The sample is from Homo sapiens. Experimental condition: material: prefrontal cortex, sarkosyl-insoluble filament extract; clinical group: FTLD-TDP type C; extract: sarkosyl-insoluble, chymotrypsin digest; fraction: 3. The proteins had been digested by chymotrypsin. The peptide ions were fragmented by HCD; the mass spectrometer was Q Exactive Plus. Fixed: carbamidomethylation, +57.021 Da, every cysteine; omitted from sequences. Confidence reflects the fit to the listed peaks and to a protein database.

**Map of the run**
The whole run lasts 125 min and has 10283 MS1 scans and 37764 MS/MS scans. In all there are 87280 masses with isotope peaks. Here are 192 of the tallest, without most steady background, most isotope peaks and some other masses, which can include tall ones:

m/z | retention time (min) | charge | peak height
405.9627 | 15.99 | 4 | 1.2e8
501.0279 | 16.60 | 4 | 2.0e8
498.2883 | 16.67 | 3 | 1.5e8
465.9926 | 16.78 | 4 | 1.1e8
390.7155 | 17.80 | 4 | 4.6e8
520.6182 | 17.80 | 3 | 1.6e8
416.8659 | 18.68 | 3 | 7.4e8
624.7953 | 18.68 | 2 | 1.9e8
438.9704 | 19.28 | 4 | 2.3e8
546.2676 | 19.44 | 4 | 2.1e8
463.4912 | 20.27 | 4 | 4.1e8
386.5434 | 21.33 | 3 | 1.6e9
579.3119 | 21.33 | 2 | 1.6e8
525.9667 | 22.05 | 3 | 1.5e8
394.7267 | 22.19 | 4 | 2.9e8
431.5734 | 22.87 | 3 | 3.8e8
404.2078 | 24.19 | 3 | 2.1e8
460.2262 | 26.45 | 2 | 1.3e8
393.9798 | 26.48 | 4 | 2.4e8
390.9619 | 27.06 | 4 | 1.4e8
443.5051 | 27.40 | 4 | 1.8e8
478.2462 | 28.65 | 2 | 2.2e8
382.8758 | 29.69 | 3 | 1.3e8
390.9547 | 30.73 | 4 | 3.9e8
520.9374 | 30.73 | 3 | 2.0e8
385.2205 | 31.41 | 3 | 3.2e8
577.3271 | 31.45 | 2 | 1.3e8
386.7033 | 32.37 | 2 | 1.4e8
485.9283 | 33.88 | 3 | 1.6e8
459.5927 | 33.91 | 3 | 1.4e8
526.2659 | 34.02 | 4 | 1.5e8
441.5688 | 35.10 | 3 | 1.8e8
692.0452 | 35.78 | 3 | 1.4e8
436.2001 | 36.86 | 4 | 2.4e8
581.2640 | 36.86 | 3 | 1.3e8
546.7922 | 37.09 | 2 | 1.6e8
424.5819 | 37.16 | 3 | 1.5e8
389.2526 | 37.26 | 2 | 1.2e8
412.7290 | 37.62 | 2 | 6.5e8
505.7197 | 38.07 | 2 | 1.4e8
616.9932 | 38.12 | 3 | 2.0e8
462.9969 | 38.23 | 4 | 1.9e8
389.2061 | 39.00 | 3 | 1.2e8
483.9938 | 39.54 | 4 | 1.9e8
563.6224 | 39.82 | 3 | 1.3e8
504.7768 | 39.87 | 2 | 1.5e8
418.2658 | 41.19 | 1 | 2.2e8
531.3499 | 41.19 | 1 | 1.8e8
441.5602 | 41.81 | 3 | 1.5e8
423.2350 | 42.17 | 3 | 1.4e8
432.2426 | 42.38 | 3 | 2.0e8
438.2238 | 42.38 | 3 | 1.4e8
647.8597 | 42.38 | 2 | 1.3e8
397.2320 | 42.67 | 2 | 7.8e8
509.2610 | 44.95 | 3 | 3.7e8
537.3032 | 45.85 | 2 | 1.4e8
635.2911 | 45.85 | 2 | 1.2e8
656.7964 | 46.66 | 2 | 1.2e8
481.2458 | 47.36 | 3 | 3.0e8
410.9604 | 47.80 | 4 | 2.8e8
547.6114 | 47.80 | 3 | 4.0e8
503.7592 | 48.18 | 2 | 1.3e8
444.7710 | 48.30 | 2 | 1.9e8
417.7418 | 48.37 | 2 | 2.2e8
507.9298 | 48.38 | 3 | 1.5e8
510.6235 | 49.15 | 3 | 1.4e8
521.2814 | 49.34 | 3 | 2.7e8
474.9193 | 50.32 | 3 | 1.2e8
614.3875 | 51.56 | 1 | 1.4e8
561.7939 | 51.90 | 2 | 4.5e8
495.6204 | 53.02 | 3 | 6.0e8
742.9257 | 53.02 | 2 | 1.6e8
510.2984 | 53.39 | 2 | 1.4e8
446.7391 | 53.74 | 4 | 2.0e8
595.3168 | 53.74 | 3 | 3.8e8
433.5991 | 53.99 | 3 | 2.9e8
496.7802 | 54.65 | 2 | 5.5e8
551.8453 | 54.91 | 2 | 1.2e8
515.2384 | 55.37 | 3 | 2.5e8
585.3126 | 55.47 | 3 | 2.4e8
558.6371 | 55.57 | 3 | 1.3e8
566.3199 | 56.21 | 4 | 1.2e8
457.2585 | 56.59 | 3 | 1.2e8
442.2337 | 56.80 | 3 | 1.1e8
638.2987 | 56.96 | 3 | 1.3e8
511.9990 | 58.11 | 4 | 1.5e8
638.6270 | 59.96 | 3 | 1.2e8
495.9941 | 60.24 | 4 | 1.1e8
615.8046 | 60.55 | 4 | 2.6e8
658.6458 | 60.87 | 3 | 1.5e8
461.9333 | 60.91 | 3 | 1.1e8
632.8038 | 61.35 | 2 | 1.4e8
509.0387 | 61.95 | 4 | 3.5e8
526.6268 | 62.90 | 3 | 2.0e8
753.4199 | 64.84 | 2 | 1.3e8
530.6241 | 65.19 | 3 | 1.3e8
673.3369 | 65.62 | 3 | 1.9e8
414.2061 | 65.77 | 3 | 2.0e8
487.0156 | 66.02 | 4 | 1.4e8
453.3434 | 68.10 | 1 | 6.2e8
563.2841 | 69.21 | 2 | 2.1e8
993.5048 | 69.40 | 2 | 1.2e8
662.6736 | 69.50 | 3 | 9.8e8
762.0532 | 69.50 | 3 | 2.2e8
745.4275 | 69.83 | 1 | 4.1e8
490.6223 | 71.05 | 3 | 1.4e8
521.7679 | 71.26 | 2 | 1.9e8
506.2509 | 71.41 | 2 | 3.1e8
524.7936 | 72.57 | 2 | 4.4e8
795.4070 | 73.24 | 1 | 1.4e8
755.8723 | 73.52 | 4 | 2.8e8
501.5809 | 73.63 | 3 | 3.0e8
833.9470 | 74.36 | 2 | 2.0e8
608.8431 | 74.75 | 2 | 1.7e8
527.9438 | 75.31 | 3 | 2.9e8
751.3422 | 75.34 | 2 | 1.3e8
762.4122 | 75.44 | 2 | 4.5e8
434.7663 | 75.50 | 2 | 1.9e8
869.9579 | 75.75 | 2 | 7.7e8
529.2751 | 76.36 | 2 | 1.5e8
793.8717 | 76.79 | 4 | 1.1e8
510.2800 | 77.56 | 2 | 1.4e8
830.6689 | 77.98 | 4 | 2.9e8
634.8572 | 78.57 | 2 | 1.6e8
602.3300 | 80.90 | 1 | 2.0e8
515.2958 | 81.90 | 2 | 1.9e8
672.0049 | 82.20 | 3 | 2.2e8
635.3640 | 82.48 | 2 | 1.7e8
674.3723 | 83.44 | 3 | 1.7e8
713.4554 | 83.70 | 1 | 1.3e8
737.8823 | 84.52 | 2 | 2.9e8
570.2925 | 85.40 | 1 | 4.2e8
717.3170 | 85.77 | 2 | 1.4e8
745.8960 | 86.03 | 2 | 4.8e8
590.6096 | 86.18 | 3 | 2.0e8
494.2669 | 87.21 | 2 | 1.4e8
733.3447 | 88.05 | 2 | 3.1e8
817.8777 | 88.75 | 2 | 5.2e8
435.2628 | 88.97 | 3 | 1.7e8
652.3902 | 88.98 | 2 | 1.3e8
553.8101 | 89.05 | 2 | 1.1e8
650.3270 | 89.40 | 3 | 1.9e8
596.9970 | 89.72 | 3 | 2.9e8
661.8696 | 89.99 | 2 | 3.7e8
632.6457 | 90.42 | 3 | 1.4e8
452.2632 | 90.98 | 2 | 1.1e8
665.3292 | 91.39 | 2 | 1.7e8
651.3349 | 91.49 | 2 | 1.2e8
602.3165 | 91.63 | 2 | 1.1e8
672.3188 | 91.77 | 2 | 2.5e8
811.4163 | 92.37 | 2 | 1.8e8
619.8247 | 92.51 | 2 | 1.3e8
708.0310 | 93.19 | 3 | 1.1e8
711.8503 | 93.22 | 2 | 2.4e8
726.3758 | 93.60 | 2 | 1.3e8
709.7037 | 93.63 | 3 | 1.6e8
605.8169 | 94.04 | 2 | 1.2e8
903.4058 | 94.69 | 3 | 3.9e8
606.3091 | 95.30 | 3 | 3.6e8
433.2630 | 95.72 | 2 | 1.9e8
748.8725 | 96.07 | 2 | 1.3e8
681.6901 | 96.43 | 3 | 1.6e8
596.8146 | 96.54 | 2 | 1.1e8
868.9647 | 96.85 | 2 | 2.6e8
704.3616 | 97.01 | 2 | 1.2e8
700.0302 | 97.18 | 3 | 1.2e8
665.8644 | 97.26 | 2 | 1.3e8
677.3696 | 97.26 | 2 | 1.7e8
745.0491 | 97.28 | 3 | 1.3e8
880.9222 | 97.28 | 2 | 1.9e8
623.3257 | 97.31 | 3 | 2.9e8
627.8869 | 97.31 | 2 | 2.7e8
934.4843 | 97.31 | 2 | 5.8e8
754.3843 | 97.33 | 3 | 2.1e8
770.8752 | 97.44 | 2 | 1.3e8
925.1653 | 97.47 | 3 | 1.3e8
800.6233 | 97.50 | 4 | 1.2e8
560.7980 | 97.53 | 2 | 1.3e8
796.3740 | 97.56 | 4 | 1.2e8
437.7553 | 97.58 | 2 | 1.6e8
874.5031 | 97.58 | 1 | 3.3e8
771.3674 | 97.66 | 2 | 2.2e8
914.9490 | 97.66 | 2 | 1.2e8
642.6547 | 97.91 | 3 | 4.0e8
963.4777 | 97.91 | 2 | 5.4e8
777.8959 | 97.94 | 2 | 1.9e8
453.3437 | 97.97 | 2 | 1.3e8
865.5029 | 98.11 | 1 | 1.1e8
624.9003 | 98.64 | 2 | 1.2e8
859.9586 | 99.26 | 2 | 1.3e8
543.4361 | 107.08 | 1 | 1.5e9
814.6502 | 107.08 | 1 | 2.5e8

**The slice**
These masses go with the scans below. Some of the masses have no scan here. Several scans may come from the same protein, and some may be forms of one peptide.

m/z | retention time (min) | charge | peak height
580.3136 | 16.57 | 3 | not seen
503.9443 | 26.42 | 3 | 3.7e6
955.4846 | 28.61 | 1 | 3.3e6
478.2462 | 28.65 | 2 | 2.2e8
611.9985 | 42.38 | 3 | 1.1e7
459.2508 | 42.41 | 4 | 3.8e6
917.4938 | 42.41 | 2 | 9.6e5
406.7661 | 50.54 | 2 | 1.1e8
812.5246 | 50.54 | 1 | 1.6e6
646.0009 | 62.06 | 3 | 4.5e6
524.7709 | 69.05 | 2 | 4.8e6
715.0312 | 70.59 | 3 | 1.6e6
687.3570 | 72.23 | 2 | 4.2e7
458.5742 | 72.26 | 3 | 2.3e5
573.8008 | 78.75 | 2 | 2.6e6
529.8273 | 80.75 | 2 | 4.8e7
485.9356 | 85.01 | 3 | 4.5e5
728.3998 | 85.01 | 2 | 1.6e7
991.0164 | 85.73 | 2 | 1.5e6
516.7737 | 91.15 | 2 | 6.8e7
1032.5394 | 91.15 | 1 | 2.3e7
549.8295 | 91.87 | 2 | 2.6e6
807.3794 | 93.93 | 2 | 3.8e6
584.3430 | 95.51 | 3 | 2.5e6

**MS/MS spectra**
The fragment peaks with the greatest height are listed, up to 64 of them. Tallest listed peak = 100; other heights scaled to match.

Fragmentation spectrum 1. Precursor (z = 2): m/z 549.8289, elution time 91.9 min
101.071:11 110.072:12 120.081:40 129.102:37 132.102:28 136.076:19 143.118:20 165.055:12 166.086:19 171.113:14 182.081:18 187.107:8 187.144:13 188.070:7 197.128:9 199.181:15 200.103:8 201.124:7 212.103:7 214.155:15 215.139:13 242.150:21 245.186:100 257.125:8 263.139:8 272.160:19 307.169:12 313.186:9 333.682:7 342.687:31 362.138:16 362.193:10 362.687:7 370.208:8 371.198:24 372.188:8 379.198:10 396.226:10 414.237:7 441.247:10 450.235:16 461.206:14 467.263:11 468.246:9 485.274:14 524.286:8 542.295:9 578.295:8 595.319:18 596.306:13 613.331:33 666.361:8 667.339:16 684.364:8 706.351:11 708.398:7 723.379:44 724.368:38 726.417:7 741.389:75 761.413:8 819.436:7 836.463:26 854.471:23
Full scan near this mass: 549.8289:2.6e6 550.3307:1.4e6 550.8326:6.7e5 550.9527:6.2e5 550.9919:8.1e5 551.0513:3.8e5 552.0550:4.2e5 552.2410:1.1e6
Possible peptides:
#1 QLATAQAGIIL: 99%
Source protein: Medium-chain acyl-CoA ligase ACSF2, mitochondrial (ACSF2, Q96CM8)
What each peak is:
101.071 11 a1
110.072 12 unknown
120.081 40 unknown
129.102 37 unknown
132.102 28 y1
136.076 19 unknown
143.118 20 int(GI-CO)
165.055 12 unknown
166.086 19 unknown
171.113 14 int(GI)
182.081 18 unknown
187.107 8 unknown
187.144 13 unknown
188.070 7 unknown
197.128 9 unknown
199.181 15 unknown
200.103 8 int(AQ)
201.124 7 unknown
212.103 7 unknown
214.155 15 a2
215.139 13 unknown
242.150 21 b2
245.186 100 y2
257.125 8 int(QAG)
263.139 8 unknown
272.160 19 unknown
307.169 12 unknown
313.186 9 b3
333.682 7 unknown
342.687 31 unknown
362.138 16 unknown
362.193 10 unknown
362.687 7 unknown
370.208 8 int(QAGI)
371.198 24 unknown
372.188 8 int(ATAQ)
379.198 10 unknown
396.226 10 b4-H2O
414.237 7 b4
441.247 10 unknown
450.235 16 unknown
461.206 14 unknown
467.263 11 b5-H2O
468.246 9 b5-NH3
485.274 14 b5
524.286 8 unknown
542.295 9 unknown
578.295 8 unknown
595.319 18 b6-H2O
596.306 13 b6-NH3
613.331 33 b6
666.361 8 b7-H2O
667.339 16 b7-NH3
684.364 8 b7
706.351 11 unknown
708.398 7 unknown
723.379 44 b8-H2O
724.368 38 b8-NH3
726.417 7 unknown
741.389 75 b8
761.413 8 unknown
819.436 7 unknown
836.463 26 b9-H2O
854.471 23 b9

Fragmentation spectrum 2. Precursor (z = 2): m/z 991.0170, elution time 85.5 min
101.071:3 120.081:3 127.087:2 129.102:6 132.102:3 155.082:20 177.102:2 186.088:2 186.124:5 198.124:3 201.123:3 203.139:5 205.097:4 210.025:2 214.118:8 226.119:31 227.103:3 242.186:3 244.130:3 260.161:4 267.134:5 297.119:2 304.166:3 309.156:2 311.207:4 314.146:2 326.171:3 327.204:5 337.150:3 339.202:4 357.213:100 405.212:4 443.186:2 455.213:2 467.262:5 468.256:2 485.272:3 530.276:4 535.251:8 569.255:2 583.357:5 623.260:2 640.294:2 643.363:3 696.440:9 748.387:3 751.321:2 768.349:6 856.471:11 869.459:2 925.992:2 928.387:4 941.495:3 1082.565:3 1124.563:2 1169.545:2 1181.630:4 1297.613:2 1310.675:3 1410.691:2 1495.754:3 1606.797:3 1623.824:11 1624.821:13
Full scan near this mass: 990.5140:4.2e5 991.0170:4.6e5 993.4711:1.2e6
Possible peptides:
#1 NVLKQICPEVENAQPGAL with an M+1 precursor: 99%
Source protein: Medium-chain acyl-CoA ligase ACSF2, mitochondrial (ACSF2, Q96CM8)
What each peak is:
101.071 3 Q immonium
120.081 3 unknown
127.087 2 int(PG-CO)
129.102 6 unknown
132.102 3 y1
155.082 20 int(PG)
177.102 2 unknown
186.088 2 int(NA)
186.124 5 a2
198.124 3 int(QP-CO)
201.123 3 unknown
203.139 5 y2
205.097 4 unknown
210.025 2 unknown
214.118 8 b2
226.119 31 int(QP)
227.103 3 int(PE)
242.186 3 int(LK)
244.130 3 unknown
260.161 4 y3
267.134 5 unknown
297.119 2 unknown
304.166 3 unknown
309.156 2 unknown
311.207 4 unknown
314.146 2 int(NAQ)
326.171 3 int(PEV)
327.204 5 b3
337.150 3 unknown
339.202 4 y4-H2O
357.213 100 y4
405.212 4 unknown
443.186 2 int(ENAQ)
455.213 2 int(PEVE)
467.262 5 unknown
468.256 2 unknown
485.272 3 y5
530.276 4 int(KQIC)
535.251 8 unknown
569.255 2 int(PEVEN)
583.357 5 b5
623.260 2 unknown
640.294 2 int(PEVENA)
643.363 3 unknown
696.440 9 b6
748.387 3 b13++
751.321 2 unknown
768.349 6 unknown
856.471 11 b7
869.459 2 unknown
925.992 2 unknown
928.387 4 unknown
941.495 3 unknown
1082.565 3 b9
1124.563 2 y11
1169.545 2 unknown
1181.630 4 b10
1297.613 2 unknown
1310.675 3 b11
1410.691 2 unknown
1495.754 3 b13
1606.797 3 b14-NH3
1623.824 11 b14
1624.821 13 b14 13C

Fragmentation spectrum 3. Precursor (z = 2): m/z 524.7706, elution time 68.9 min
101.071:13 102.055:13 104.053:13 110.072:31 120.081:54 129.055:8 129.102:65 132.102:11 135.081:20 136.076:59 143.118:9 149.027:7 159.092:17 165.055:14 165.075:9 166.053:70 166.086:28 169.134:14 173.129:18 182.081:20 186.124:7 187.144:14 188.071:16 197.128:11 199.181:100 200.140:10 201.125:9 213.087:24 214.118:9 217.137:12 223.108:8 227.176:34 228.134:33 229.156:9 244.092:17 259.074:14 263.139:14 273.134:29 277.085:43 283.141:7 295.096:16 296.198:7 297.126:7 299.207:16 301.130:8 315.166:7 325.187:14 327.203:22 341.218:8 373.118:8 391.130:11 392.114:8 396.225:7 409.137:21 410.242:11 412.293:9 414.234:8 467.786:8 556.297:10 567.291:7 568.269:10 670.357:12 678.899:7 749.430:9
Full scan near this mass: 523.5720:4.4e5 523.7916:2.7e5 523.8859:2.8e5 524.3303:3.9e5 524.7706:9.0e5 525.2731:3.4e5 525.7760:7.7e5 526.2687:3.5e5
Possible peptides:
#1 ILGGVSLNEM[+15.9949]: 99%
Source protein: Syntaxin-binding protein 1 (STXBP1, P61764)
What each peak is:
101.071 13 unknown
102.055 13 E immonium
104.053 13 M immonium
110.072 31 unknown
120.081 54 unknown
129.055 8 unknown
129.102 65 unknown
132.102 11 unknown
135.081 20 unknown
136.076 59 unknown
143.118 9 unknown
149.027 7 unknown
159.092 17 unknown
165.055 14 unknown
165.075 9 unknown
166.053 70 y1
166.086 28 unknown
169.134 14 unknown
173.129 18 unknown
182.081 20 unknown
186.124 7 unknown
187.144 14 unknown
188.071 16 unknown
197.128 11 unknown
199.181 100 a2
200.140 10 unknown
201.125 9 unknown
213.087 24 unknown
214.118 9 int(GGV)
217.137 12 unknown
223.108 8 unknown
227.176 34 b2
228.134 33 int(LGG)
229.156 9 unknown
244.092 17 unknown
259.074 14 unknown
263.139 14 unknown
273.134 29 unknown
277.085 43 y2-H2O
283.141 7 unknown
295.096 16 y2
296.198 7 unknown
297.126 7 unknown
299.207 16 unknown
301.130 8 unknown
315.166 7 int(SLN)
325.187 14 unknown
327.203 22 int(LGGV)
341.218 8 b4
373.118 8 unknown
391.130 11 y3-H2O
392.114 8 y3-NH3
396.225 7 unknown
409.137 21 y3
410.242 11 unknown
412.293 9 unknown
414.234 8 int(VSLN)
467.786 8 unknown
556.297 10 unknown
567.291 7 unknown
568.269 10 unknown
670.357 12 unknown
678.899 7 unknown
749.430 9 unknown

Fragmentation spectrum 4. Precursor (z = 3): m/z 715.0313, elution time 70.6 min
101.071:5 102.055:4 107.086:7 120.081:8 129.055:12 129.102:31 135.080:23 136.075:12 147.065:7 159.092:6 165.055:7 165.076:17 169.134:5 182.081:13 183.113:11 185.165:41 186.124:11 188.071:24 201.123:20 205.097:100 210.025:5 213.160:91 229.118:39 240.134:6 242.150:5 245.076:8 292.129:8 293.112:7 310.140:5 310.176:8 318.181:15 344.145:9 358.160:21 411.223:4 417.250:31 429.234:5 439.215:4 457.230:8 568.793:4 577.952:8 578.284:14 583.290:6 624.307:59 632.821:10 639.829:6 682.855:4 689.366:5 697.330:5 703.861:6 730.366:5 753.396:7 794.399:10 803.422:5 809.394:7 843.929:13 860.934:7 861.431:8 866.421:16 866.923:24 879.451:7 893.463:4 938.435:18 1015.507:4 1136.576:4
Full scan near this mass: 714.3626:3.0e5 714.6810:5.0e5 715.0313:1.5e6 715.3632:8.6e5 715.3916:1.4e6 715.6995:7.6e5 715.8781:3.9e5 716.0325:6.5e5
Possible peptides:
#1 LDEVVAAGSTRQHLDQLQY: 99%
Source protein: Medium-chain acyl-CoA ligase ACSF2, mitochondrial (ACSF2, Q96CM8)
What each peak is:
101.071 5 Q immonium
102.055 4 E immonium
107.086 7 unknown
120.081 8 unknown
129.055 12 unknown
129.102 31 unknown
135.080 23 unknown
136.075 12 Y immonium
147.065 7 unknown
159.092 6 unknown
165.055 7 unknown
165.076 17 unknown
169.134 5 unknown
182.081 13 y1
183.113 11 unknown
185.165 41 unknown
186.124 11 unknown
188.071 24 unknown
201.123 20 a2
205.097 100 unknown
210.025 5 unknown
213.160 91 unknown
229.118 39 b2
240.134 6 unknown
242.150 5 unknown
245.076 8 unknown
292.129 8 y2-H2O
293.112 7 y2-NH3
310.140 5 y2
310.176 8 unknown
318.181 15 unknown
344.145 9 unknown
358.160 21 b3
411.223 4 unknown
417.250 31 unknown
429.234 5 a4
439.215 4 b4-H2O
457.230 8 b4
568.793 4 unknown
577.952 8 unknown
578.284 14 unknown
583.290 6 unknown
624.307 59 unknown
632.821 10 unknown
639.829 6 unknown
682.855 4 b13++
689.366 5 unknown
697.330 5 unknown
703.861 6 unknown
730.366 5 unknown
753.396 7 unknown
794.399 10 y14++
803.422 5 unknown
809.394 7 unknown
843.929 13 y15++
860.934 7 b16++
861.431 8 b16++ 13C
866.421 16 unknown
866.923 24 unknown
879.451 7 unknown
893.463 4 y16++
938.435 18 unknown
1015.507 4 y18++
1136.576 4 unknown

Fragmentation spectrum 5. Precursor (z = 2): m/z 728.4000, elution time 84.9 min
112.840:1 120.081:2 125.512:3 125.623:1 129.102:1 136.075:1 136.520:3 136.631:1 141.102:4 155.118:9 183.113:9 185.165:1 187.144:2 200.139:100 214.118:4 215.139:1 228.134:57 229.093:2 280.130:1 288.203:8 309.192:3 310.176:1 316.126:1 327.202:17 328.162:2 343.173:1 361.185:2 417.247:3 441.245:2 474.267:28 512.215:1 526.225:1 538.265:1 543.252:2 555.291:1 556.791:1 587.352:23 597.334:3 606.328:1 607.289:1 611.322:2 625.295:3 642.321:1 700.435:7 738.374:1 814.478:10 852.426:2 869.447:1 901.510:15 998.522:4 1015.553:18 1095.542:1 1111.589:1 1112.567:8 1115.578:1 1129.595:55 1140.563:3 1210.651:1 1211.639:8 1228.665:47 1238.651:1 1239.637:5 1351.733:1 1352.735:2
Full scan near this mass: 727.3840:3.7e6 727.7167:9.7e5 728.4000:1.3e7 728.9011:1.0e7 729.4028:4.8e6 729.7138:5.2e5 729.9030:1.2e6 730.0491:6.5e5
Possible peptides:
#1 NIVNNSNILGERL: 99%
Source protein: Medium-chain acyl-CoA ligase ACSF2, mitochondrial (ACSF2, Q96CM8)
What each peak is:
112.840 1 unknown
120.081 2 unknown
125.512 3 unknown
125.623 1 unknown
129.102 1 unknown
136.075 1 unknown
136.520 3 unknown
136.631 1 unknown
141.102 4 unknown
155.118 9 unknown
183.113 9 unknown
185.165 1 unknown
187.144 2 unknown
200.139 100 a2
214.118 4 int(VN)
215.139 1 unknown
228.134 57 b2
229.093 2 int(NN)
280.130 1 unknown
288.203 8 y2
309.192 3 b3-H2O
310.176 1 b3-NH3
316.126 1 int(NNS)
327.202 17 b3
328.162 2 int(VNN)
343.173 1 int(GER)
361.185 2 unknown
417.247 3 y3
441.245 2 b4
474.267 28 y4
512.215 1 unknown
526.225 1 unknown
538.265 1 b5-NH3
543.252 2 unknown
555.291 1 b5
556.791 1 y10-NH3++
587.352 23 y5
597.334 3 unknown
606.328 1 y11-NH3++
607.289 1 unknown
611.322 2 unknown
625.295 3 b6-NH3
642.321 1 b6
700.435 7 y6
738.374 1 unknown
814.478 10 y7
852.426 2 b8-NH3
869.447 1 b8
901.510 15 y8
998.522 4 y9-NH3
1015.553 18 y9
1095.542 1 unknown
1111.589 1 y10-H2O
1112.567 8 y10-NH3
1115.578 1 unknown
1129.595 55 y10
1140.563 3 unknown
1210.651 1 y11-H2O
1211.639 8 y11-NH3
1228.665 47 y11
1238.651 1 unknown
1239.637 5 unknown
1351.733 1 unknown
1352.735 2 unknown

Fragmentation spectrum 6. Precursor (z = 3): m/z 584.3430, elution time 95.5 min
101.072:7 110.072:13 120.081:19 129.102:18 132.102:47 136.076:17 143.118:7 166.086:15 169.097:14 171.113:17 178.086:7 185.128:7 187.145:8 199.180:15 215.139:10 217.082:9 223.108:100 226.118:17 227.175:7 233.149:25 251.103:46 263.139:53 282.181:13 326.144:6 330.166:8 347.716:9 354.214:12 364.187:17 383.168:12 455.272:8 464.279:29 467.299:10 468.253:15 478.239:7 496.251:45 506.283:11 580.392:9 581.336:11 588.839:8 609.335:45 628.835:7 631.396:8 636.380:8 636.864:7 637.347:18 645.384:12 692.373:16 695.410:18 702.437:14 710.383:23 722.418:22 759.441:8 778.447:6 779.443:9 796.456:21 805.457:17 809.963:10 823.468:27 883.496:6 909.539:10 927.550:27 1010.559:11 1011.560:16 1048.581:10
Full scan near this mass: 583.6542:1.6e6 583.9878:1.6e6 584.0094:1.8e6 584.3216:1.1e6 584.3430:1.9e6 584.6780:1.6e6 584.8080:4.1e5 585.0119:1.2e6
Possible peptides:
#1 IGSTHILTPQKLLDTL with an M+1 precursor: 99%
Source protein: Syntaxin-binding protein 1 (STXBP1, P61764)
What each peak is:
101.072 7 Q immonium
110.072 13 H immonium
120.081 19 unknown
129.102 18 unknown
132.102 47 y1
136.076 17 unknown
143.118 7 a2
166.086 15 unknown
169.097 14 unknown
171.113 17 b2
178.086 7 unknown
185.128 7 unknown
187.145 8 unknown
199.180 15 int(IL-CO)
215.139 10 y2-H2O
217.082 9 int(DT)
223.108 100 unknown
226.118 17 int(PQ)
227.175 7 int(IL)
233.149 25 y2
251.103 46 unknown
263.139 53 unknown
282.181 13 unknown
326.144 6 int(STH)
330.166 8 y3-H2O
347.716 9 unknown
354.214 12 int(PQK)
364.187 17 unknown
383.168 12 int(GSTH)
455.272 8 y8-H2O++
464.279 29 y8++
467.299 10 int(PQKL)
468.253 15 a5
478.239 7 b5-H2O
496.251 45 b5
506.283 11 unknown
580.392 9 unknown
581.336 11 unknown
588.839 8 b11++
609.335 45 b6
628.835 7 unknown
631.396 8 unknown
636.380 8 b12-H2O++
636.864 7 b12-NH3++
637.347 18 unknown
645.384 12 b12++
692.373 16 unknown
695.410 18 int(PQKLLD)
702.437 14 y6
710.383 23 unknown
722.418 22 b7
759.441 8 b14++
778.447 6 unknown
779.443 9 unknown
796.456 21 unknown
805.457 17 b8-H2O
809.963 10 b15++
823.468 27 b8
883.496 6 unknown
909.539 10 y8-H2O
927.550 27 y8
1010.559 11 unknown
1011.560 16 unknown
1048.581 10 b10

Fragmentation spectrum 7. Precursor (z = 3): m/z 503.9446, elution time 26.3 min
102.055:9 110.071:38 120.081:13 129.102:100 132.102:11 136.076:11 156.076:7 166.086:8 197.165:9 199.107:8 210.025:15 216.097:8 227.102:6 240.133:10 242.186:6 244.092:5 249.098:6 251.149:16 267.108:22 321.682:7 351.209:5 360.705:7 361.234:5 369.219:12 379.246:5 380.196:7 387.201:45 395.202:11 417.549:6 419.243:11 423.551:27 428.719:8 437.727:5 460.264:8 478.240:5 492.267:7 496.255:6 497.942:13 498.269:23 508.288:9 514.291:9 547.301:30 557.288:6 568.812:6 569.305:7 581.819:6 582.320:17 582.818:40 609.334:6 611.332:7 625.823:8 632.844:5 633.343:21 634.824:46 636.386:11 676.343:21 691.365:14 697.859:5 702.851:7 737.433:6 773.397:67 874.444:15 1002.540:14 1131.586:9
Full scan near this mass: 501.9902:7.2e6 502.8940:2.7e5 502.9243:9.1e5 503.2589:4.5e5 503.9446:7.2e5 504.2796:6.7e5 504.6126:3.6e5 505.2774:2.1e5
Possible peptides:
#1 KLHEKTPEQLRM: 99%
Source protein: Medium-chain acyl-CoA ligase ACSF2, mitochondrial (ACSF2, Q96CM8)
What each peak is:
102.055 9 E immonium
110.071 38 H immonium
120.081 13 unknown
129.102 100 unknown
132.102 11 unknown
136.076 11 unknown
156.076 7 unknown
166.086 8 unknown
197.165 9 unknown
199.107 8 int(TP)
210.025 15 unknown
216.097 8 unknown
227.102 6 int(PE)
240.133 10 unknown
242.186 6 b2
244.092 5 unknown
249.098 6 int(HE-H2O)
251.149 16 int(LH)
267.108 22 int(HE)
321.682 7 unknown
351.209 5 unknown
360.705 7 b6-NH3++
361.234 5 b3-H2O
369.219 12 b6++
379.246 5 b3
380.196 7 unknown
387.201 45 y6++
395.202 11 int(HEK)
417.549 6 unknown
419.243 11 y3
423.551 27 y10+++
428.719 8 y7-H2O++
437.727 5 y7++
460.264 8 unknown
478.240 5 unknown
492.267 7 unknown
496.255 6 int(HEKT)
497.942 13 prec-H2O+++
498.269 23 prec-NH3+++
508.288 9 b4
514.291 9 unknown
547.301 30 y4
557.288 6 y9-H2O++
568.812 6 unknown
569.305 7 unknown
581.819 6 unknown
582.320 17 unknown
582.818 40 unknown
609.334 6 unknown
611.332 7 unknown
625.823 8 y10-H2O++
632.844 5 unknown
633.343 21 unknown
634.824 46 y10++
636.386 11 b5
676.343 21 y5
691.365 14 y11++
697.859 5 unknown
702.851 7 unknown
737.433 6 b6
773.397 67 y6
874.444 15 y7
1002.540 14 y8
1131.586 9 y9

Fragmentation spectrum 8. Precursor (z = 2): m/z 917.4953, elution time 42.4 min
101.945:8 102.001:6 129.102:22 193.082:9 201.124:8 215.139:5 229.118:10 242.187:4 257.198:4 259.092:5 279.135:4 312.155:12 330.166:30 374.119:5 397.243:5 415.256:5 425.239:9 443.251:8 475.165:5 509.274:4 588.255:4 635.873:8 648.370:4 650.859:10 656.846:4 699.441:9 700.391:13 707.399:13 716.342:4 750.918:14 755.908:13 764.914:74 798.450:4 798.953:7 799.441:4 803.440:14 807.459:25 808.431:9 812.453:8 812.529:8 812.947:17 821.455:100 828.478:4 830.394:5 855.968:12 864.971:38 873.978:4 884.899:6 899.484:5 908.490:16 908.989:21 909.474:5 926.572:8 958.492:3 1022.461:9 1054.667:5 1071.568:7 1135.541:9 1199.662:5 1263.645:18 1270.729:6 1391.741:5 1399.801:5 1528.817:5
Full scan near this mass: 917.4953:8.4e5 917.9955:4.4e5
Possible peptides:
#1 LDTLKKLNKTDEEISS: 99%
Source protein: Syntaxin-binding protein 1 (STXBP1, P61764)
What each peak is:
101.945 8 unknown
102.001 6 unknown
129.102 22 unknown
193.082 9 y2
201.124 8 a2
215.139 5 int(TL)
229.118 10 b2
242.187 4 int(LK)
257.198 4 int(KK)
259.092 5 int(EE)
279.135 4 unknown
312.155 12 b3-H2O
330.166 30 b3
374.119 5 int(DEE)
397.243 5 unknown
415.256 5 a4
425.239 9 b4-H2O
443.251 8 b4
475.165 5 int(TDEE)
509.274 4 unknown
588.255 4 unknown
635.873 8 b11++
648.370 4 unknown
650.859 10 unknown
656.846 4 unknown
699.441 9 b6
700.391 13 b12++
707.399 13 unknown
716.342 4 unknown
750.918 14 unknown
755.908 13 b13-H2O++
764.914 74 b13++
798.450 4 unknown
798.953 7 unknown
799.441 4 unknown
803.440 14 y14++
807.459 25 unknown
808.431 9 unknown
812.453 8 b14-H2O++
812.529 8 b7
812.947 17 b14-NH3++
821.455 100 b14++
828.478 4 unknown
830.394 5 unknown
855.968 12 b15-H2O++
864.971 38 b15++
873.978 4 unknown
884.899 6 unknown
899.484 5 unknown
908.490 16 prec-H2O++
908.989 21 prec-NH3++
909.474 5 unknown
926.572 8 b8
958.492 3 unknown
1022.461 9 y9
1054.667 5 b9
1071.568 7 unknown
1135.541 9 y10
1199.662 5 unknown
1263.645 18 y11
1270.729 6 b11
1391.741 5 y12
1399.801 5 unknown
1528.817 5 b13

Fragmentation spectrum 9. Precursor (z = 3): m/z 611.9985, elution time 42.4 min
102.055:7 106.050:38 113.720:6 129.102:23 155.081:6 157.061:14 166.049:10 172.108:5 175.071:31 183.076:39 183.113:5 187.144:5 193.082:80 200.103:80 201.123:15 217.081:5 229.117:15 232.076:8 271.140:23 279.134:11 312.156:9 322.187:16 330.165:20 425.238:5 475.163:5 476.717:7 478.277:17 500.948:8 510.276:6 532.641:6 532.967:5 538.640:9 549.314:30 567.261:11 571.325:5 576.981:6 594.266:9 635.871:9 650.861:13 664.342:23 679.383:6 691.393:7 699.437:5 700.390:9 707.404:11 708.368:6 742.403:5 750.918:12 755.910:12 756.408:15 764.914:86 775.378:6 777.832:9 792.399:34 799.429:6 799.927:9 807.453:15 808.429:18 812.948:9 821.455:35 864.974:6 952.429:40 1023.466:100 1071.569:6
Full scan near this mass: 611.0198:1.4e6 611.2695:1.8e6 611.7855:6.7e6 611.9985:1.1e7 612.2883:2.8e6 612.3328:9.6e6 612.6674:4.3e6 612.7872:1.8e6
Same neutral mass as scan 8, at another charge and at about the same time. The peaks in common include scan 8's b3, b6, b11++, b12++, b13++, b14++, b15++ and y2.
Possible peptides:
#1 LDTLKKLNKTDEEISS: 99%
Source protein: Syntaxin-binding protein 1 (STXBP1, P61764)
What each peak is:
102.055 7 E immonium
106.050 38 y1
113.720 6 unknown
129.102 23 unknown
155.081 6 unknown
157.061 14 unknown
166.049 10 unknown
172.108 5 unknown
175.071 31 y2-H2O
183.076 39 unknown
183.113 5 unknown
187.144 5 unknown
193.082 80 y2
200.103 80 unknown
201.123 15 a2
217.081 5 unknown
229.117 15 b2
232.076 8 unknown
271.140 23 unknown
279.134 11 unknown
312.156 9 b3-H2O
322.187 16 unknown
330.165 20 b3
425.238 5 b4-H2O
475.163 5 int(TDEE)
476.717 7 unknown
478.277 17 unknown
500.948 8 unknown
510.276 6 unknown
532.641 6 unknown
532.967 5 unknown
538.640 9 unknown
549.314 30 unknown
567.261 11 unknown
571.325 5 unknown
576.981 6 unknown
594.266 9 unknown
635.871 9 b11++
650.861 13 unknown
664.342 23 unknown
679.383 6 unknown
691.393 7 b12-H2O++
699.437 5 b6
700.390 9 b12++
707.404 11 unknown
708.368 6 unknown
742.403 5 unknown
750.918 12 unknown
755.910 12 b13-H2O++
756.408 15 b13-NH3++
764.914 86 b13++
775.378 6 unknown
777.832 9 unknown
792.399 34 unknown
799.429 6 unknown
799.927 9 unknown
807.453 15 unknown
808.429 18 unknown
812.948 9 b14-NH3++
821.455 35 b14++
864.974 6 b15++
952.429 40 unknown
1023.466 100 unknown
1071.569 6 unknown

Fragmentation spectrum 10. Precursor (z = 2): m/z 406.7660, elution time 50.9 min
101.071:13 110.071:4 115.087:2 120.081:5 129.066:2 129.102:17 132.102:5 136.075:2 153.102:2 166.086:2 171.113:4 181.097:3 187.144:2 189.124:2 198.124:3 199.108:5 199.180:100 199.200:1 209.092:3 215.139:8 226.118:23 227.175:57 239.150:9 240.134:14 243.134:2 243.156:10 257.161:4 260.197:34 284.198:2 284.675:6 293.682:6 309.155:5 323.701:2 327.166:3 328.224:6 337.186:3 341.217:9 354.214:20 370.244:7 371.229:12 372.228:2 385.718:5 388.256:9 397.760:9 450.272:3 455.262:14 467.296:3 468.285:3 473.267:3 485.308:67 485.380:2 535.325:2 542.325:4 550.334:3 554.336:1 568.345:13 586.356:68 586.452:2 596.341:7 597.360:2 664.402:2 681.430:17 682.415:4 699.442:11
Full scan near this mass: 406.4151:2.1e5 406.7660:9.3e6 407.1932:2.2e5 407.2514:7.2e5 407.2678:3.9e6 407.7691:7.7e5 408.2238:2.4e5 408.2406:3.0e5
Possible peptides:
#1 ILTPQKL: 99%
Source protein: Syntaxin-binding protein 1 (STXBP1, P61764) (or a close relative)
What each peak is:
101.071 13 Q immonium
110.071 4 unknown
115.087 2 unknown
120.081 5 unknown
129.066 2 unknown
129.102 17 unknown
132.102 5 y1
136.075 2 unknown
153.102 2 unknown
166.086 2 unknown
171.113 4 int(TP-CO)
181.097 3 int(TP-H2O)
187.144 2 int(LT-CO)
189.124 2 unknown
198.124 3 int(PQ-CO)
199.108 5 int(TP)
199.180 100 a2
199.200 1 unknown
209.092 3 unknown
215.139 8 int(LT)
226.118 23 int(PQ)
227.175 57 b2
239.150 9 unknown
240.134 14 unknown
243.134 2 unknown
243.156 10 y4++
257.161 4 int(QK)
260.197 34 y2
284.198 2 unknown
284.675 6 y5-H2O++
293.682 6 y5++
309.155 5 int(TPQ-H2O)
323.701 2 unknown
327.166 3 int(TPQ)
328.224 6 b3
337.186 3 unknown
341.217 9 b6++
354.214 20 int(PQK)
370.244 7 y3-H2O
371.229 12 y3-NH3
372.228 2 unknown
385.718 5 unknown
388.256 9 y3
397.760 9 prec-H2O++
450.272 3 unknown
455.262 14 int(TPQK)
467.296 3 y4-H2O
468.285 3 y4-NH3
473.267 3 unknown
485.308 67 y4
485.380 2 unknown
535.325 2 b5-H2O
542.325 4 unknown
550.334 3 unknown
554.336 1 unknown
568.345 13 y5-H2O
586.356 68 y5
586.452 2 unknown
596.341 7 unknown
597.360 2 unknown
664.402 2 b6-NH3
681.430 17 b6
682.415 4 y6-NH3
699.442 11 y6

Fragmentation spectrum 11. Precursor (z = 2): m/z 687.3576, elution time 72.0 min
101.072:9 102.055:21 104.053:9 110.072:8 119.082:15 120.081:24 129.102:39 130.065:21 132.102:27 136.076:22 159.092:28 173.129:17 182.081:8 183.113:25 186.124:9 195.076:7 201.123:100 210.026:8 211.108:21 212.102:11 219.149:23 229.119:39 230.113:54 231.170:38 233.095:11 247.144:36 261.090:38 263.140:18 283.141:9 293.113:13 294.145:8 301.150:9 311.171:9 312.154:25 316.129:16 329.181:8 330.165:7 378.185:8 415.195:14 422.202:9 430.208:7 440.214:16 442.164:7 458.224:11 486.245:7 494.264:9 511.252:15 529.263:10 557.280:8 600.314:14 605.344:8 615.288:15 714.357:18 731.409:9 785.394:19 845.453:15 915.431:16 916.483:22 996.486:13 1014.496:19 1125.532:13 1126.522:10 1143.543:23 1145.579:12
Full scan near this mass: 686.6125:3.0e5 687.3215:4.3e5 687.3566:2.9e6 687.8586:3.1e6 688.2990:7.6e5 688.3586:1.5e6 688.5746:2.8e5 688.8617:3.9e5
Possible peptides:
#1 EVTQANGKWEVL: 99%
Source protein: Syntaxin-binding protein 1 (STXBP1, P61764)
What each peak is:
101.072 9 Q immonium
102.055 21 a1
104.053 9 unknown
110.072 8 unknown
119.082 15 unknown
120.081 24 unknown
129.102 39 unknown
130.065 21 unknown
132.102 27 y1
136.076 22 unknown
159.092 28 W immonium
173.129 17 unknown
182.081 8 unknown
183.113 25 unknown
186.124 9 int(GK)
195.076 7 unknown
201.123 100 a2
210.026 8 unknown
211.108 21 b2-H2O
212.102 11 int(TQ-H2O)
219.149 23 unknown
229.119 39 b2
230.113 54 int(TQ)
231.170 38 y2
233.095 11 unknown
247.144 36 unknown
261.090 38 unknown
263.140 18 unknown
283.141 9 int(TQA-H2O)
293.113 13 unknown
294.145 8 unknown
301.150 9 int(TQA)
311.171 9 int(VTQ-H2O)
312.154 25 b3-H2O
316.129 16 int(WE)
329.181 8 int(VTQ)
330.165 7 b3
378.185 8 unknown
415.195 14 int(WEV)
422.202 9 unknown
430.208 7 unknown
440.214 16 b4-H2O
442.164 7 unknown
458.224 11 b4
486.245 7 int(NGKW)
494.264 9 unknown
511.252 15 b5-H2O
529.263 10 b5
557.280 8 unknown
600.314 14 unknown
605.344 8 unknown
615.288 15 unknown
714.357 18 unknown
731.409 9 y6
785.394 19 unknown
845.453 15 y7
915.431 16 unknown
916.483 22 y8
996.486 13 b9-H2O
1014.496 19 b9
1125.532 13 b10-H2O
1126.522 10 b10-NH3
1143.543 23 b10
1145.579 12 unknown

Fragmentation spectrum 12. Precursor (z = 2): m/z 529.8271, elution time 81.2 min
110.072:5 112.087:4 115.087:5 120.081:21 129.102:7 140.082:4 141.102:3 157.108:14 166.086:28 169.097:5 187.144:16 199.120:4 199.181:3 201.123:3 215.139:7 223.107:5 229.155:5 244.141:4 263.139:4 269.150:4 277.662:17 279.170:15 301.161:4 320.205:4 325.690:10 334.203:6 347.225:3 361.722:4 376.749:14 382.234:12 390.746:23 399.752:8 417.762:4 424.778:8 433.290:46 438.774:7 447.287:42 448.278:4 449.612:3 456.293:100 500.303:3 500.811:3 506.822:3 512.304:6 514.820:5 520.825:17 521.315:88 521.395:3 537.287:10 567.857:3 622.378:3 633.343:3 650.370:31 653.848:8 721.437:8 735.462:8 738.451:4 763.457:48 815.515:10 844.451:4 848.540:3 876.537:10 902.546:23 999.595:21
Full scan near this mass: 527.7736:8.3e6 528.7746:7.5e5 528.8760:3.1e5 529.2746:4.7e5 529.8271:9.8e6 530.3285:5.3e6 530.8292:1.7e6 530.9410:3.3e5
Possible peptides:
#1 RSGPRLIIF: 99%
Source protein: Syntaxin-binding protein 1 (STXBP1, P61764)
What each peak is:
110.072 5 unknown
112.087 4 R-NH3 immonium
115.087 5 unknown
120.081 21 F immonium
129.102 7 unknown
140.082 4 unknown
141.102 3 unknown
157.108 14 unknown
166.086 28 y1
169.097 5 unknown
187.144 16 unknown
199.120 4 unknown
199.181 3 unknown
201.123 3 unknown
215.139 7 unknown
223.107 5 unknown
229.155 5 unknown
244.141 4 b2
263.139 4 unknown
269.150 4 b5-NH3++
277.662 17 b5++
279.170 15 y2
301.161 4 b3
320.205 4 unknown
325.690 10 b6-NH3++
334.203 6 b6++
347.225 3 unknown
361.722 4 unknown
376.749 14 unknown
382.234 12 b7-NH3++
390.746 23 b7++
399.752 8 y7-NH3++
417.762 4 unknown
424.778 8 unknown
433.290 46 unknown
438.774 7 b8-NH3++
447.287 42 b8++
448.278 4 unknown
449.612 3 unknown
456.293 100 unknown
500.303 3 unknown
500.811 3 unknown
506.822 3 unknown
512.304 6 unknown
514.820 5 unknown
520.825 17 prec-H2O++
521.315 88 prec-NH3++
521.395 3 unknown
537.287 10 b5-NH3
567.857 3 unknown
622.378 3 unknown
633.343 3 unknown
650.370 31 b6-NH3
653.848 8 unknown
721.437 8 unknown
735.462 8 unknown
738.451 4 unknown
763.457 48 b7-NH3
815.515 10 y7
844.451 4 unknown
848.540 3 unknown
876.537 10 b8-NH3
902.546 23 y8
999.595 21 unknown

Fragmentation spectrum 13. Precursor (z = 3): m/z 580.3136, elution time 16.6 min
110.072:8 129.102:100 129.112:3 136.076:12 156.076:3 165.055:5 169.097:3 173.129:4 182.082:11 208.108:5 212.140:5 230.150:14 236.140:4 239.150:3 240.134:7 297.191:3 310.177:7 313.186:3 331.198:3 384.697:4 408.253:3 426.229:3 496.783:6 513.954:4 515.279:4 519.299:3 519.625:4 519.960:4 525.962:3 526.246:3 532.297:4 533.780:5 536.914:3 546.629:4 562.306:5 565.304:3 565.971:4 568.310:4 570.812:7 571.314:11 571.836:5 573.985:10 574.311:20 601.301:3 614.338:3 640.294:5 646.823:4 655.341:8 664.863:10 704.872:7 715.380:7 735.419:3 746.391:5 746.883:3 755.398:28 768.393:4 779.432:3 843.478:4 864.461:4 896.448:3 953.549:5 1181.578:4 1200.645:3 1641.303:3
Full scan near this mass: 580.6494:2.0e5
Possible peptides:
#1 TKTVKDAVQKNSEKY: 99%
Source protein: Histone acetyltransferase KAT8 (KAT8, Q9H7Z6)
What each peak is:
110.072 8 unknown
129.102 100 unknown
129.112 3 unknown
136.076 12 Y immonium
156.076 3 unknown
165.055 5 unknown
169.097 3 unknown
173.129 4 unknown
182.082 11 y1
208.108 5 unknown
212.140 5 b2-H2O
230.150 14 b2
236.140 4 unknown
239.150 3 unknown
240.134 7 unknown
297.191 3 unknown
310.177 7 y2
313.186 3 b3-H2O
331.198 3 b3
384.697 4 y6++
408.253 3 unknown
426.229 3 unknown
496.783 6 unknown
513.954 4 unknown
515.279 4 unknown
519.299 3 unknown
519.625 4 unknown
519.960 4 unknown
525.962 3 unknown
526.246 3 y4
532.297 4 unknown
533.780 5 y9++
536.914 3 unknown
546.629 4 y14+++
562.306 5 unknown
565.304 3 unknown
565.971 4 unknown
568.310 4 unknown
570.812 7 unknown
571.314 11 unknown
571.836 5 unknown
573.985 10 unknown
574.311 20 prec-H2O+++
601.301 3 unknown
614.338 3 unknown
640.294 5 y5
646.823 4 y11-NH3++
655.341 8 y11++
664.863 10 unknown
704.872 7 y12++
715.380 7 b13++
735.419 3 unknown
746.391 5 y13-H2O++
746.883 3 y13-NH3++
755.398 28 y13++
768.393 4 y6
779.432 3 b14++
843.478 4 unknown
864.461 4 unknown
896.448 3 y7
953.549 5 b9-H2O
1181.578 4 y10
1200.645 3 unknown
1641.303 3 unknown

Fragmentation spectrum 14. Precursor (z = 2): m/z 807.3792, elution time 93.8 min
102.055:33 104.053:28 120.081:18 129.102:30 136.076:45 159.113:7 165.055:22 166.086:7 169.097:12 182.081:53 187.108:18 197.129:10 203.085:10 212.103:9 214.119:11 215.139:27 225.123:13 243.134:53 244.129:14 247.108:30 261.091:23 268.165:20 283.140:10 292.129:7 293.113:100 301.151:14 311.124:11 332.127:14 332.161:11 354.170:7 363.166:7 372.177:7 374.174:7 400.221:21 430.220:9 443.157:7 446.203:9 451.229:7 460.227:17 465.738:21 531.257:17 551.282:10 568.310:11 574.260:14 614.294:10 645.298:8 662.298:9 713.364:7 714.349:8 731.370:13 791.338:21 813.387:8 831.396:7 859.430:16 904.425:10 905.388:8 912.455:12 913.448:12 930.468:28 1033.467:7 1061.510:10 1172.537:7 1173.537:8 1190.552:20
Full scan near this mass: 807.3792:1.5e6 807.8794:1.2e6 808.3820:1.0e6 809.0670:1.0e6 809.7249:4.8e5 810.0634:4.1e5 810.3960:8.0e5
Possible peptides:
#1 VSVNPAYQAMELEY: 99%
Source protein: Medium-chain acyl-CoA ligase ACSF2, mitochondrial (ACSF2, Q96CM8)
What each peak is:
102.055 33 E immonium
104.053 28 M immonium
120.081 18 unknown
129.102 30 unknown
136.076 45 Y immonium
159.113 7 a2
165.055 22 unknown
166.086 7 unknown
169.097 12 b2-H2O
182.081 53 y1
187.108 18 b2
197.129 10 unknown
203.085 10 int(AM)
212.103 9 int(NP)
214.119 11 int(VN)
215.139 27 int(EL-CO)
225.123 13 int(EL-H2O)
243.134 53 int(EL)
244.129 14 unknown
247.108 30 unknown
261.091 23 int(ME)
268.165 20 b3-H2O
283.140 10 int(NPA)
292.129 7 int(YQ)
293.113 100 y2-H2O
301.151 14 int(SVN)
311.124 11 y2
332.127 14 int(AME)
332.161 11 int(PAY)
354.170 7 unknown
363.166 7 int(AYQ)
372.177 7 int(ELE)
374.174 7 int(MEL)
400.221 21 b4
430.220 9 unknown
443.157 7 unknown
446.203 9 int(NPAY)
451.229 7 unknown
460.227 17 unknown
465.738 21 unknown
531.257 17 int(PAYQA)
551.282 10 b6-NH3
568.310 11 b6
574.260 14 unknown
614.294 10 unknown
645.298 8 unknown
662.298 9 int(PAYQAM)
713.364 7 b7-H2O
714.349 8 b7-NH3
731.370 13 b7
791.338 21 unknown
813.387 8 unknown
831.396 7 unknown
859.430 16 b8
904.425 10 unknown
905.388 8 unknown
912.455 12 b9-H2O
913.448 12 b9-NH3
930.468 28 b9
1033.467 7 unknown
1061.510 10 b10
1172.537 7 b11-H2O
1173.537 8 b11-H2O 13C
1190.552 20 b11

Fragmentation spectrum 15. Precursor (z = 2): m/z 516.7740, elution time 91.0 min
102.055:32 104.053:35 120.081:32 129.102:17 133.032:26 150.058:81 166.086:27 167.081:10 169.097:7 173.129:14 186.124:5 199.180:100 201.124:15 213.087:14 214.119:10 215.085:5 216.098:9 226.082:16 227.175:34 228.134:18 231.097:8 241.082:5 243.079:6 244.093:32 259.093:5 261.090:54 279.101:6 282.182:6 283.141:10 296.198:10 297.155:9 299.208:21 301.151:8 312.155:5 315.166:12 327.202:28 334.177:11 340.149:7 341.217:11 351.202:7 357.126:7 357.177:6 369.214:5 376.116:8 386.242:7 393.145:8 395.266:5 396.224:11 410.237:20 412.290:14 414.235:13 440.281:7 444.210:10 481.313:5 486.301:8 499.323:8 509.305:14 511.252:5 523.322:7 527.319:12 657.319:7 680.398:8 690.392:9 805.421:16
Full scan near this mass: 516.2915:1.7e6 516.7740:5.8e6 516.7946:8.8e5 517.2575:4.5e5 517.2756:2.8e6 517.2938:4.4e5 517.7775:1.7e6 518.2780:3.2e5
Compared with scan 3, this peptide measures about 15.99 Da lighter. Recurring here: scan 3's b2 and b4. Shifted by that mass: scan 3's y1 to 150.058, y2 to 279.101, y3 to 393.145.
Possible peptides:
#1 ILGGVSLNEM: 99%
Source protein: Syntaxin-binding protein 1 (STXBP1, P61764)
What each peak is:
102.055 32 E immonium
104.053 35 M immonium
120.081 32 unknown
129.102 17 unknown
133.032 26 unknown
150.058 81 y1
166.086 27 unknown
167.081 10 unknown
169.097 7 unknown
173.129 14 unknown
186.124 5 unknown
199.180 100 a2
201.124 15 unknown
213.087 14 unknown
214.119 10 int(GGV)
215.085 5 unknown
216.098 9 unknown
226.082 16 unknown
227.175 34 b2
228.134 18 int(LGG)
231.097 8 unknown
241.082 5 unknown
243.079 6 unknown
244.093 32 unknown
259.093 5 unknown
261.090 54 y2-H2O
279.101 6 y2
282.182 6 unknown
283.141 10 unknown
296.198 10 unknown
297.155 9 int(SLN-H2O)
299.208 21 unknown
301.151 8 int(GGVS)
312.155 5 unknown
315.166 12 int(SLN)
327.202 28 int(LGGV)
334.177 11 unknown
340.149 7 unknown
341.217 11 b4
351.202 7 unknown
357.126 7 unknown
357.177 6 int(LNE)
369.214 5 unknown
376.116 8 y3-NH3
386.242 7 unknown
393.145 8 y3
395.266 5 unknown
396.224 11 unknown
410.237 20 unknown
412.290 14 unknown
414.235 13 int(VSLN)
440.281 7 unknown
444.210 10 int(SLNE)
481.313 5 unknown
486.301 8 unknown
499.323 8 a6
509.305 14 b6-H2O
511.252 5 unknown
523.322 7 unknown
527.319 12 b6
657.319 7 unknown
680.398 8 unknown
690.392 9 unknown
805.421 16 unknown

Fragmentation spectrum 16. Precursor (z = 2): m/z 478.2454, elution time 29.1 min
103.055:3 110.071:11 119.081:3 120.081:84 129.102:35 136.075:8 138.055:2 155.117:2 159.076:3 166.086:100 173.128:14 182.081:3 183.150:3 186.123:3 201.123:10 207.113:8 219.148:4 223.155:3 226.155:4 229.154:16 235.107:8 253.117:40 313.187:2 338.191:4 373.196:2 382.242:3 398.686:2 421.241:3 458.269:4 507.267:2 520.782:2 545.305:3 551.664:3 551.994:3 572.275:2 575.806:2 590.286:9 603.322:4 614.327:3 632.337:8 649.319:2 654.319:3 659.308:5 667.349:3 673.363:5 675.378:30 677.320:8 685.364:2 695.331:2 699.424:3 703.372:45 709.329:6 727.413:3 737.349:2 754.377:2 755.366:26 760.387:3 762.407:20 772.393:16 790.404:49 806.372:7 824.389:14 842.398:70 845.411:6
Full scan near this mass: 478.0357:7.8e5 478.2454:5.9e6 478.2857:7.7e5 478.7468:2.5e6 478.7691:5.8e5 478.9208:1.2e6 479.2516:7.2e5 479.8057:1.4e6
Possible peptides:
#1 ISTRSSASF: 99%
Source protein: Syntaxin-binding protein 1 (STXBP1, P61764)
What each peak is:
103.055 3 unknown
110.071 11 unknown
119.081 3 unknown
120.081 84 F immonium
129.102 35 unknown
136.075 8 unknown
138.055 2 unknown
155.117 2 unknown
159.076 3 int(SA)
166.086 100 y1
173.128 14 a2
182.081 3 unknown
183.150 3 unknown
186.123 3 unknown
201.123 10 b2
207.113 8 unknown
219.148 4 unknown
223.155 3 unknown
226.155 4 unknown
229.154 16 unknown
235.107 8 y2-H2O
253.117 40 y2
313.187 2 unknown
338.191 4 unknown
373.196 2 unknown
382.242 3 unknown
398.686 2 unknown
421.241 3 unknown
458.269 4 b4
507.267 2 unknown
520.782 2 unknown
545.305 3 b5
551.664 3 unknown
551.994 3 unknown
572.275 2 unknown
575.806 2 unknown
590.286 9 unknown
603.322 4 unknown
614.327 3 b6-H2O
632.337 8 b6
649.319 2 unknown
654.319 3 y6
659.308 5 unknown
667.349 3 unknown
673.363 5 unknown
675.378 30 a7
677.320 8 unknown
685.364 2 b7-H2O
695.331 2 unknown
699.424 3 unknown
703.372 45 b7
709.329 6 unknown
727.413 3 unknown
737.349 2 y7-H2O
754.377 2 unknown
755.366 26 y7
760.387 3 unknown
762.407 20 a8
772.393 16 b8-H2O
790.404 49 b8
806.372 7 unknown
824.389 14 y8-H2O
842.398 70 y8
845.411 6 unknown

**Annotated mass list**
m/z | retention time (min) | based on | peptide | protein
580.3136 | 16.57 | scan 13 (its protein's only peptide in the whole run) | TKTVKDAVQKNSEKY | KAT8 (rests on one peptide)
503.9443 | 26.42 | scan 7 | KLHEKTPEQLRM | ACSF2
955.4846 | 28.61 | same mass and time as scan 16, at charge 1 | ISTRSSASF | STXBP1
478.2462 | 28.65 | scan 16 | ISTRSSASF | STXBP1
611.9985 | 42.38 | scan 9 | LDTLKKLNKTDEEISS | STXBP1
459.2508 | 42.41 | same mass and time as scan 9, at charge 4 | LDTLKKLNKTDEEISS | STXBP1
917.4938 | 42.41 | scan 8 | LDTLKKLNKTDEEISS | STXBP1
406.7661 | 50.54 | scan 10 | ILTPQKL | STXBP1 (or a close relative)
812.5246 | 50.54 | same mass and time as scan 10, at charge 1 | ILTPQKL | STXBP1 (or a close relative)
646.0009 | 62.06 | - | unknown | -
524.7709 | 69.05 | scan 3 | ILGGVSLNEM[+15.9949] | STXBP1
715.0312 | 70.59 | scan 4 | LDEVVAAGSTRQHLDQLQY | ACSF2
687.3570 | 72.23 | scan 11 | EVTQANGKWEVL | STXBP1
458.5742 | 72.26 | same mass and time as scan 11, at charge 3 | EVTQANGKWEVL | STXBP1
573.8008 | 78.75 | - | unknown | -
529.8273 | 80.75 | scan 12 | RSGPRLIIF | STXBP1
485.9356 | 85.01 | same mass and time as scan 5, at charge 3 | NIVNNSNILGERL | ACSF2
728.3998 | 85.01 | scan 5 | NIVNNSNILGERL | ACSF2
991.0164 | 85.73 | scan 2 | NVLKQICPEVENAQPGAL with an M+1 precursor | ACSF2
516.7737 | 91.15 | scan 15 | ILGGVSLNEM | STXBP1
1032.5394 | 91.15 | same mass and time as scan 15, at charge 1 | ILGGVSLNEM | STXBP1
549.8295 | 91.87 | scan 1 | QLATAQAGIIL | ACSF2
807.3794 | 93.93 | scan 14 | VSVNPAYQAMELEY | ACSF2
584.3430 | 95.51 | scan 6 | IGSTHILTPQKLLDTL with an M+1 precursor | STXBP1

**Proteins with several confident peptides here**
- Scans 1, 2, 4, 5, 7 and 14: 6 peptides of Medium-chain acyl-CoA ligase ACSF2, mitochondrial (ACSF2, Q96CM8). These scans cover residues 141-165, 188-205, 229-247 and 279-303 of its 615 residues.
- Scans 3, 6, 8, 9, 10, 11, 12, 15 and 16: 7 peptides of Syntaxin-binding protein 1 (STXBP1, P61764). These scans cover residues 502-510, 532-550 and 555-594 of its 594 residues. 1 of the peptides could also come from a close relative.